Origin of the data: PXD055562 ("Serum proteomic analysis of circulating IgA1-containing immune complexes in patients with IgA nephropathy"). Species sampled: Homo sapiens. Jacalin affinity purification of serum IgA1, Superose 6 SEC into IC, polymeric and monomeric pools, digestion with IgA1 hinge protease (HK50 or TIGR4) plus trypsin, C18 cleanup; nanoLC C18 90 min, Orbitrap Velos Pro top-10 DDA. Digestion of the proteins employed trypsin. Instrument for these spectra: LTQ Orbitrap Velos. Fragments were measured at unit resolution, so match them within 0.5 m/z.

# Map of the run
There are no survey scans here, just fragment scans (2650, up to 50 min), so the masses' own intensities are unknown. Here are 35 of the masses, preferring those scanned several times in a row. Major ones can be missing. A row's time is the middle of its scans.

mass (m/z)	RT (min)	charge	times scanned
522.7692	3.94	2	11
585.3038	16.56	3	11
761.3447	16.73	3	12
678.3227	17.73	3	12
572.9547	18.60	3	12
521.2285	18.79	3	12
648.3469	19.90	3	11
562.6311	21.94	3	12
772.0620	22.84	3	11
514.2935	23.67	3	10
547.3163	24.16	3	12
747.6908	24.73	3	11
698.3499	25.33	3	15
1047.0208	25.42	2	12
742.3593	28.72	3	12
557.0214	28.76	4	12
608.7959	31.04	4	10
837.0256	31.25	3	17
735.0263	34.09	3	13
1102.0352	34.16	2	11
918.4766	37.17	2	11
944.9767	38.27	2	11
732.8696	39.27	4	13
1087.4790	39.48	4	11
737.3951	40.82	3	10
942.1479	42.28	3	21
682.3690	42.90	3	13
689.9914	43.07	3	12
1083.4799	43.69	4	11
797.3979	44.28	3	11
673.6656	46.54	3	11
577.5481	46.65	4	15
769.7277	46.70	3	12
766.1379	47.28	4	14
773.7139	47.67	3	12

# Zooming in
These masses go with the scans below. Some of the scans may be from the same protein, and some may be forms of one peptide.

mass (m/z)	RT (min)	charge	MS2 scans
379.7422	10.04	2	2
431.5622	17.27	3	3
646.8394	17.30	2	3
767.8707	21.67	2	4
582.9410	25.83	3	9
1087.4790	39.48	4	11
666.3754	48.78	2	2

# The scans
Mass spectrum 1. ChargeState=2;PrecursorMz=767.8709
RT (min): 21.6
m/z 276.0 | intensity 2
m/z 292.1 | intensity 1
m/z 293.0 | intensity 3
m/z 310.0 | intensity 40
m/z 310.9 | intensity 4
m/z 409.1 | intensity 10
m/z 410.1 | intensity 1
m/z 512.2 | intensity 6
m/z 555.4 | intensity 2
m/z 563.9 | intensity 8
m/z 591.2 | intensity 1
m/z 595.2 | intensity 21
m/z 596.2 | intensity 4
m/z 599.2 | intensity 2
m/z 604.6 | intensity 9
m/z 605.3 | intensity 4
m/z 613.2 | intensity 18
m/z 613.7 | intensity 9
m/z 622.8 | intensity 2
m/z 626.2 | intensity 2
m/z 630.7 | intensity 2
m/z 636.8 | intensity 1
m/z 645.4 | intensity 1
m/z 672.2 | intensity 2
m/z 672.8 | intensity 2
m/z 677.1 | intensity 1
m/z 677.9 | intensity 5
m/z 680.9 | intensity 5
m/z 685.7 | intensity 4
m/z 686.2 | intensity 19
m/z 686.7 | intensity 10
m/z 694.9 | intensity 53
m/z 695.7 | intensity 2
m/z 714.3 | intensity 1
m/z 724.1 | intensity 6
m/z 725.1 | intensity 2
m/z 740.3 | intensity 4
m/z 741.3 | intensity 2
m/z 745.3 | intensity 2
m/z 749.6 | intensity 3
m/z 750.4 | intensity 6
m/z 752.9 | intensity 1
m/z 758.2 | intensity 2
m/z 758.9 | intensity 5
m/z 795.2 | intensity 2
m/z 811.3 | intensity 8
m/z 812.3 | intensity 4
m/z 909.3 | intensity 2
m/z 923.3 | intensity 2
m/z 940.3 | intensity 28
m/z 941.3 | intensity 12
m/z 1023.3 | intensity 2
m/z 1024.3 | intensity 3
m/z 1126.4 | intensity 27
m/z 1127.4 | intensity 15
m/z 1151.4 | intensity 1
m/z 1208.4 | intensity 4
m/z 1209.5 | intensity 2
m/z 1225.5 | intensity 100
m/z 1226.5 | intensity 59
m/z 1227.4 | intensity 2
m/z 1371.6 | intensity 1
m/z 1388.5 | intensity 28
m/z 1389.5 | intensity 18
Best match: RNLQNNAEWVYQ (almost certain)
Fragment assignments:
1225.5  b(10)
1226.5  b(10) 13C
694.9  b(11)++
310.0  y(2)
940.3  b(8)
1388.5  b(11)
1126.4  b(9)
595.2  y(4)
1389.5  b(11) 13C
613.2  b(10)++
1127.4  b(9) 13C
941.3  b(8) 13C
409.1  y(3)
563.9  b(9)++
811.3  b(7)
512.2  b(4)
724.1  y(5)
758.9  prec-H2O++
740.3  b(6)
596.2  y(4) 13C
812.3  b(7) 13C
1208.4  b(10)-NH3
293.0  y(2)-NH3
1023.3  y(8)
626.2  b(5)
909.3  y(7)
923.3  b(8)-NH3
795.2  y(6)
1209.5  b(10)-NH3 13C
741.3  b(6) 13C
725.1  y(5) 13C
1371.6  b(11)-NH3
410.1  y(3) 13C

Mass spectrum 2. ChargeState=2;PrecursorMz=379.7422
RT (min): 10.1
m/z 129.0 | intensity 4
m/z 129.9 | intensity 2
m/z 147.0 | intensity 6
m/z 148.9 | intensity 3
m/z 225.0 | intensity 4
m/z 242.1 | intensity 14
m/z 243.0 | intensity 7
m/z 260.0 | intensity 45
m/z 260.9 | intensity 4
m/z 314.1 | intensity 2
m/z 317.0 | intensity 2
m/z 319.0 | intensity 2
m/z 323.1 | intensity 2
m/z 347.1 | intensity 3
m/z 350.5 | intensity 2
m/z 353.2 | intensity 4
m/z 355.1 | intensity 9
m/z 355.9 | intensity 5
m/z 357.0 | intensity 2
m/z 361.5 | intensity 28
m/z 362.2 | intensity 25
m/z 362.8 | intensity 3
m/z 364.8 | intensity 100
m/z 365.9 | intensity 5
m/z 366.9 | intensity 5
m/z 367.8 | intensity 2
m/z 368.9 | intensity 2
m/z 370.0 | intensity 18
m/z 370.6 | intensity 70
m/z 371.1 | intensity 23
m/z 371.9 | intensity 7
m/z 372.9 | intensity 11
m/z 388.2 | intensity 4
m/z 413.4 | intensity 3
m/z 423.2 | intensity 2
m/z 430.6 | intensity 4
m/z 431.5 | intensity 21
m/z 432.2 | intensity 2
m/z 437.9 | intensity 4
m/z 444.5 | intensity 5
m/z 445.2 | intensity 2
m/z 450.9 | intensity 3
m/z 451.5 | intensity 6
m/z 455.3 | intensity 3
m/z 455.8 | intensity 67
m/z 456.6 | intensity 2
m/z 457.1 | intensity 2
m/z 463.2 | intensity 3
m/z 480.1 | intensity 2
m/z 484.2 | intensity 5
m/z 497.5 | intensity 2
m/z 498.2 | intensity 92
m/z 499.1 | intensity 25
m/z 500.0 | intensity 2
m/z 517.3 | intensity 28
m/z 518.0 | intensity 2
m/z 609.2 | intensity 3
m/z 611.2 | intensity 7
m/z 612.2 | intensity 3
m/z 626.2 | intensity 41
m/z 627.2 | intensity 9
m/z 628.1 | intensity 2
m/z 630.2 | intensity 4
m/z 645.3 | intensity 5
Best match: LQSGIIK (almost certain)
Fragment assignments:
370.6  prec-H2O++
260.0  y(2)
517.3  y(5)
242.1  b(2)
372.9  y(3)
355.1  y(3)-H2O
147.0  y(1)
645.3  y(6)
129.0  y(1)-H2O
225.0  b(2)-NH3

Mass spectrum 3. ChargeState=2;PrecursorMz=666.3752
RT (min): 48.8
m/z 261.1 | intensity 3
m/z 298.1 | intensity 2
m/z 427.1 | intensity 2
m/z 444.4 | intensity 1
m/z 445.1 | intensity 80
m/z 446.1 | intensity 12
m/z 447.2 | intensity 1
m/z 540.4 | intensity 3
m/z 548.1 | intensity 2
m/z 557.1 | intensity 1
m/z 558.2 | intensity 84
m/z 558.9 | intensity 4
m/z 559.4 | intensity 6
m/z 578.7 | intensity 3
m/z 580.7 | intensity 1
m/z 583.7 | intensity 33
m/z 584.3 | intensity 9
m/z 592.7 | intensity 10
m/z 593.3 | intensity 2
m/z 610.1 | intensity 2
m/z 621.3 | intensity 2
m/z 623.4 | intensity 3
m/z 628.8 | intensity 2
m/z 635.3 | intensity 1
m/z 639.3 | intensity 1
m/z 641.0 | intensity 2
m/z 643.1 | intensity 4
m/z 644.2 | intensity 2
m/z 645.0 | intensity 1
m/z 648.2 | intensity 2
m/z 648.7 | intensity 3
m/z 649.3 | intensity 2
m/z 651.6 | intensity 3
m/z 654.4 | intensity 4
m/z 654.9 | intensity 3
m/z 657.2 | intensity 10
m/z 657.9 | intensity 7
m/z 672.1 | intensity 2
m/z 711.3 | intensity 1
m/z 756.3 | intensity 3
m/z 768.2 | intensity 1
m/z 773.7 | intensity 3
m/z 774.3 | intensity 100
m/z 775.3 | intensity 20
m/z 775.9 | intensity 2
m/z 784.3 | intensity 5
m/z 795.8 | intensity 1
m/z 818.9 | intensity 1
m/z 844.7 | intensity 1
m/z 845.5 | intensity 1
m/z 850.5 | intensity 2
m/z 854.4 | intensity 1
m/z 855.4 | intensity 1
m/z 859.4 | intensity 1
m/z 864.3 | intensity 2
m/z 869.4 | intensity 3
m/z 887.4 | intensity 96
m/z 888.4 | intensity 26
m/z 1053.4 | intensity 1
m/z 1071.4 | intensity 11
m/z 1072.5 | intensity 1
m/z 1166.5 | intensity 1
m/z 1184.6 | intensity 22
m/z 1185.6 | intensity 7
Best match: VPSYTLILPSLE (almost certain)
Fragment assignments:
774.3  b(7)
887.4  b(8)
558.2  y(5)
445.1  y(4)
888.4  b(8) 13C
1184.6  b(11)
775.3  b(7) 13C
446.1  y(4) 13C
1071.4  b(10)
657.2  prec-H2O++
1185.6  b(11) 13C
784.3  y(7)
756.3  b(7)-H2O
869.4  b(8)-H2O
261.1  y(2)
1072.5  b(10) 13C

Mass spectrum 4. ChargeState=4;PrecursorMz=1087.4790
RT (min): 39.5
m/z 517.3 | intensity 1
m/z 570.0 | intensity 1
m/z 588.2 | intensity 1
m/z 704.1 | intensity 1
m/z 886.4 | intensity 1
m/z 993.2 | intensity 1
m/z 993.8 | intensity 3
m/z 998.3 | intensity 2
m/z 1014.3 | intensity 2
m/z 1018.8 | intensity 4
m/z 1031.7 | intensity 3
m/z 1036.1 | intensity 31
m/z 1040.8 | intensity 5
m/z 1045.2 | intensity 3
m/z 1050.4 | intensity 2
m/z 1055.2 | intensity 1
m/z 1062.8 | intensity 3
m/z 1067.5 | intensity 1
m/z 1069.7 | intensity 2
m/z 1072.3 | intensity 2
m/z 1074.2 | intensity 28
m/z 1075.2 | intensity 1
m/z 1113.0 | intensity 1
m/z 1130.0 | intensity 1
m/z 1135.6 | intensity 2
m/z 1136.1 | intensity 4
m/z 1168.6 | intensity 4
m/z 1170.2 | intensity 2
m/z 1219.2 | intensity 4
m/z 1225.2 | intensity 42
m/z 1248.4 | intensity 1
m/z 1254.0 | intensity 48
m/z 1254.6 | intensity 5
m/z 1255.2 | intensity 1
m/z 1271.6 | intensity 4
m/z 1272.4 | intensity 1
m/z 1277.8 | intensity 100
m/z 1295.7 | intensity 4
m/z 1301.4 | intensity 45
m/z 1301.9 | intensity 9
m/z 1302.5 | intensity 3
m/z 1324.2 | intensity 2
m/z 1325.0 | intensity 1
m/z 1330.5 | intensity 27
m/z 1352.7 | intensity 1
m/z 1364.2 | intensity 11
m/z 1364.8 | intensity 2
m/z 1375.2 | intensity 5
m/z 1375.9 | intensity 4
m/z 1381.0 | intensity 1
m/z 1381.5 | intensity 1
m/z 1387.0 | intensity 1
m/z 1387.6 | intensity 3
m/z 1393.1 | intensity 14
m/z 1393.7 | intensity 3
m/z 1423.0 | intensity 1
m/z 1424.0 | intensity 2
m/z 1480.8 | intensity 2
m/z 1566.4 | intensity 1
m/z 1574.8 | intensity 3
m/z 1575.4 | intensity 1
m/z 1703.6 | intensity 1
Best match: GISTSAASPAVGTVGMDM(+15.99)DEDDDFSKWNFYYSPQSSPDKK (more likely than not); else GISTSAASPAVGTVGM(+15.99)DMDEDDDFSKWNFYYSPQSSPDKK (less likely)
Fragment assignments (top candidate):
1277.8  y(34)+++
1254.0  y(33)+++
1301.4  b(26)++ or y(35)+++
1225.2  y(32)+++
1330.5  y(36)+++
1393.1  y(38)+++
1364.2  y(37)+++
1136.1  y(29)+++
1574.8  y(26)++
1387.6  b(16)
1170.2  y(19)++

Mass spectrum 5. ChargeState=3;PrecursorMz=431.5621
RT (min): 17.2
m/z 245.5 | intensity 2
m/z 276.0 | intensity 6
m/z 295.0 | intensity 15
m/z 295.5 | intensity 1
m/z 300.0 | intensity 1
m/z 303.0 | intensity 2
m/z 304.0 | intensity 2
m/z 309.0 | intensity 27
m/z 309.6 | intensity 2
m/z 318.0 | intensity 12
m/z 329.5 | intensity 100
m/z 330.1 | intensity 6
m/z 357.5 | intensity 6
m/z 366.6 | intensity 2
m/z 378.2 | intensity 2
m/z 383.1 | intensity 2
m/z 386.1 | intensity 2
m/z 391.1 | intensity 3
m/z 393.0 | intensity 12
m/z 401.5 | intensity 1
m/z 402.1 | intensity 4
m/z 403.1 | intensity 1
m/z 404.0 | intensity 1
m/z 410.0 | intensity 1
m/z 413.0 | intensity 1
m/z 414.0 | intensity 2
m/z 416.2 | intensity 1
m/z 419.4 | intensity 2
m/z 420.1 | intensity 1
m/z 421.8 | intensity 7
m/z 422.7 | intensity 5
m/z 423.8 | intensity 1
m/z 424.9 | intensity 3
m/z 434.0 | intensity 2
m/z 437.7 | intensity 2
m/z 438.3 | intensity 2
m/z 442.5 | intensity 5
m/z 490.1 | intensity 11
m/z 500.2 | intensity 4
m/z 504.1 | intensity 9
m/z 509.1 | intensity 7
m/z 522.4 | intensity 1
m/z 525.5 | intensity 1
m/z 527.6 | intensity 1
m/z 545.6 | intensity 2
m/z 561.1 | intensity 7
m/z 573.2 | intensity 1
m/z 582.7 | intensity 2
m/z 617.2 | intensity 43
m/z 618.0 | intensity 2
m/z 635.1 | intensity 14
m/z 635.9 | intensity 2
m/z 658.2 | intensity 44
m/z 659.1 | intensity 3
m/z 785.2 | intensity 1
Best match: EKTYLPAVDEK (almost certain)
Fragment assignments:
329.5  y(6)++
658.2  y(6)
617.2  b(5)-H2O
309.0  b(5)-H2O++
635.1  b(5)
318.0  b(5)++
393.0  b(7)-H2O++
490.1  y(4)
504.1  b(4)-H2O
561.1  y(5)
357.5  b(6)-H2O++
276.0  y(2)
500.2  b(9)-H2O++
402.1  b(7)++
659.1  y(6) 13C
391.1  y(3)
366.6  b(6)++
618.0  b(5)-H2O 13C

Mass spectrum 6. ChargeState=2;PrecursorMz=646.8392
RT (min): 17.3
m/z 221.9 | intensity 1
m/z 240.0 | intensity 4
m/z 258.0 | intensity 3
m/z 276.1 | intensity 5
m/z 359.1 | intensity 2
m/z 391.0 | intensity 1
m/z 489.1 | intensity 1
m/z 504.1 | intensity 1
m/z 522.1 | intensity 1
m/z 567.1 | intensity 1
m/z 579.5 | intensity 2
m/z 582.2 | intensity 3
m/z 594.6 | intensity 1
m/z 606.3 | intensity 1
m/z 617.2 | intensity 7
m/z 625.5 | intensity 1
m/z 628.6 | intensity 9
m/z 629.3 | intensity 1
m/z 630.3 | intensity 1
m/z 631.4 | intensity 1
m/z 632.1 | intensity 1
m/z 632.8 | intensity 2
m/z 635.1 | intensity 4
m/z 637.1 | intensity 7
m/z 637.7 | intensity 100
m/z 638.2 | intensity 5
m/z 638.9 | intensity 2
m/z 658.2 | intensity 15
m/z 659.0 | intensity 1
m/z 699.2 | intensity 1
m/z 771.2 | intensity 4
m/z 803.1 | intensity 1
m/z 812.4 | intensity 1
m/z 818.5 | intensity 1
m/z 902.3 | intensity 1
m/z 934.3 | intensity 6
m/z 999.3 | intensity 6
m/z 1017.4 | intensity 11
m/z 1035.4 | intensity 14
The same neutral mass as scan 5, at another charge and at about the same time. Recurring here: that scan's b(5), y(2), y(3) and y(6).
Best match: EKTYLPAVDEK (almost certain)
Fragment assignments:
637.7  prec-H2O++
658.2  y(6)
1035.4  y(9)
1017.4  b(9)
617.2  b(5)-H2O
999.3  b(9)-H2O
934.3  y(8)
276.1  y(2)
635.1  b(5)
771.2  y(7)
240.0  b(2)-H2O
582.2  y(10)++
391.0  y(3)
659.0  y(6) 13C

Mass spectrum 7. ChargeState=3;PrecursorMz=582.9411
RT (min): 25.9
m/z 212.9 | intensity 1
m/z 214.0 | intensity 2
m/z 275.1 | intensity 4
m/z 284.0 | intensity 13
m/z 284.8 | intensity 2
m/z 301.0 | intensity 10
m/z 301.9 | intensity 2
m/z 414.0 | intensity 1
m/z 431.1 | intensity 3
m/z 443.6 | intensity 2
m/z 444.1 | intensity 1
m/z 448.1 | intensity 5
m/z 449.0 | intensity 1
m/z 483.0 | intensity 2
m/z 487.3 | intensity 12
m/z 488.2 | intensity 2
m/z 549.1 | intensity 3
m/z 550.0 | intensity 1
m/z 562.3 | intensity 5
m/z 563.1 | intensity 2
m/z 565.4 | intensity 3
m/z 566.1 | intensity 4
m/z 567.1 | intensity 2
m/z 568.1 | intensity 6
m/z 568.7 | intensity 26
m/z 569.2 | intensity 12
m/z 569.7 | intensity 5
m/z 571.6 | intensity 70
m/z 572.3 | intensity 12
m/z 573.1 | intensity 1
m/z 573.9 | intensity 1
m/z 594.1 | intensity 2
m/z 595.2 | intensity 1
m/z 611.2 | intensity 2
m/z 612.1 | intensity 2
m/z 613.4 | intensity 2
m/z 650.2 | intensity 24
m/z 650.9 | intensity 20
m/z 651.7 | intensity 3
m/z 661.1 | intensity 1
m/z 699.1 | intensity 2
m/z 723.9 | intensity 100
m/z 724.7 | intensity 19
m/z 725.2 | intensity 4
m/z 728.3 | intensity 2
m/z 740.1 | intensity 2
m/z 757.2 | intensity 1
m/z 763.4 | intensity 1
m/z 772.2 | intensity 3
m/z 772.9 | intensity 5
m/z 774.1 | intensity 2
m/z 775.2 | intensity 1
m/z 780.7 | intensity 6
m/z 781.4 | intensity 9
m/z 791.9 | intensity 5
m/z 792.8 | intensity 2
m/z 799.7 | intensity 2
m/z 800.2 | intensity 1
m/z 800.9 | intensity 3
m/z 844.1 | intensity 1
Best match: WNFYYSPQSSPDKK (almost certain)
Fragment assignments:
723.9  y(12)++
568.7  y(10)++
650.2  y(11)++
284.0  b(2)-NH3
487.3  y(4) or y(9)++
301.0  b(2)
780.7  y(13)++
448.1  b(3)
275.1  y(2)
800.9  b(13)++
594.1  b(4)-NH3
595.2  b(4)-NH3 13C
449.0  b(3) 13C

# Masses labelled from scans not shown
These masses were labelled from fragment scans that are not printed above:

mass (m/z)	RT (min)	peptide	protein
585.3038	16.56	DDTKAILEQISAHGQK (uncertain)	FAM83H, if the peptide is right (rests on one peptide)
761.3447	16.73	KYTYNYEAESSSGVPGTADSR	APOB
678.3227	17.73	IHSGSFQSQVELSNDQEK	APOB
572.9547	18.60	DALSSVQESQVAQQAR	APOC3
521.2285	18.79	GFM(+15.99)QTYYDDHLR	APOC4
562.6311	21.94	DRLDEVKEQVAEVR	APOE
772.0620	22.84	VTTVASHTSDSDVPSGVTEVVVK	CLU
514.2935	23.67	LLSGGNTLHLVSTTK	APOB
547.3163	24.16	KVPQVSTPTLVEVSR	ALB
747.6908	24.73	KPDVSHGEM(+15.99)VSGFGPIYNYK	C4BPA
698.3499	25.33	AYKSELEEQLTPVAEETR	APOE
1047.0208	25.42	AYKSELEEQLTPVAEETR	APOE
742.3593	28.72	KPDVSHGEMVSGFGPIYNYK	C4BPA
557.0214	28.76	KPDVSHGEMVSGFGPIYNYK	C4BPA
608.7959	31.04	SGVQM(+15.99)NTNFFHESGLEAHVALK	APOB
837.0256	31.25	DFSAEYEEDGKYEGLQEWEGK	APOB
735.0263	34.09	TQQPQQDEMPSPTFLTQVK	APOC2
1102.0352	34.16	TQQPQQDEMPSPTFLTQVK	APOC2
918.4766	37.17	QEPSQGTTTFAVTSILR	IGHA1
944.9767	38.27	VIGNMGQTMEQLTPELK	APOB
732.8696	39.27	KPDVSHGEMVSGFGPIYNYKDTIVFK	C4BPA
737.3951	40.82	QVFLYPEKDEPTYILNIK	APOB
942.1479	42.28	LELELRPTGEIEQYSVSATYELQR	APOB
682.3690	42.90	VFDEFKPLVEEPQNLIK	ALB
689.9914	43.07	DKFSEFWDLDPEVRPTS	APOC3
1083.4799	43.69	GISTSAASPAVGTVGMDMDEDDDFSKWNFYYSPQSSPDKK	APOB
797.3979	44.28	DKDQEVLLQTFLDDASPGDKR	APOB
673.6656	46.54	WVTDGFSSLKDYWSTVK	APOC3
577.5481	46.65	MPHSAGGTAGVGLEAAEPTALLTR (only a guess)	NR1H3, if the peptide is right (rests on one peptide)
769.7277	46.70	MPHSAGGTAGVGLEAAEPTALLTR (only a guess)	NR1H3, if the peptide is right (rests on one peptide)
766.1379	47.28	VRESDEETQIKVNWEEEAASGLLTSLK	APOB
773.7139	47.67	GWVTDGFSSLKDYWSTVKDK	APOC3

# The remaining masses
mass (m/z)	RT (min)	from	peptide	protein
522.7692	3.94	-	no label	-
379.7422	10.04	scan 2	LQSGIIK	APOB
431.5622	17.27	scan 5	EKTYLPAVDEK	APOC2
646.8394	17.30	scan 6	EKTYLPAVDEK	APOC2
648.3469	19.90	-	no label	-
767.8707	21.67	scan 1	RNLQNNAEWVYQ	APOB
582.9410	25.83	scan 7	WNFYYSPQSSPDKK	APOB
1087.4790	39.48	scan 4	GISTSAASPAVGTVGMDM(+15.99)DEDDDFSKWNFYYSPQSSPDKK (site uncertain)	APOB
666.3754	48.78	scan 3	VPSYTLILPSLE	APOB

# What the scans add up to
- Scans 1, 2, 3, 4 and 7: 5 peptides of Apolipoprotein B-100 (APOB, P04114). These scans cover residues 1550-1556, 3292-3303, 3996-4035 and 4106-4117 of its 4563 residues.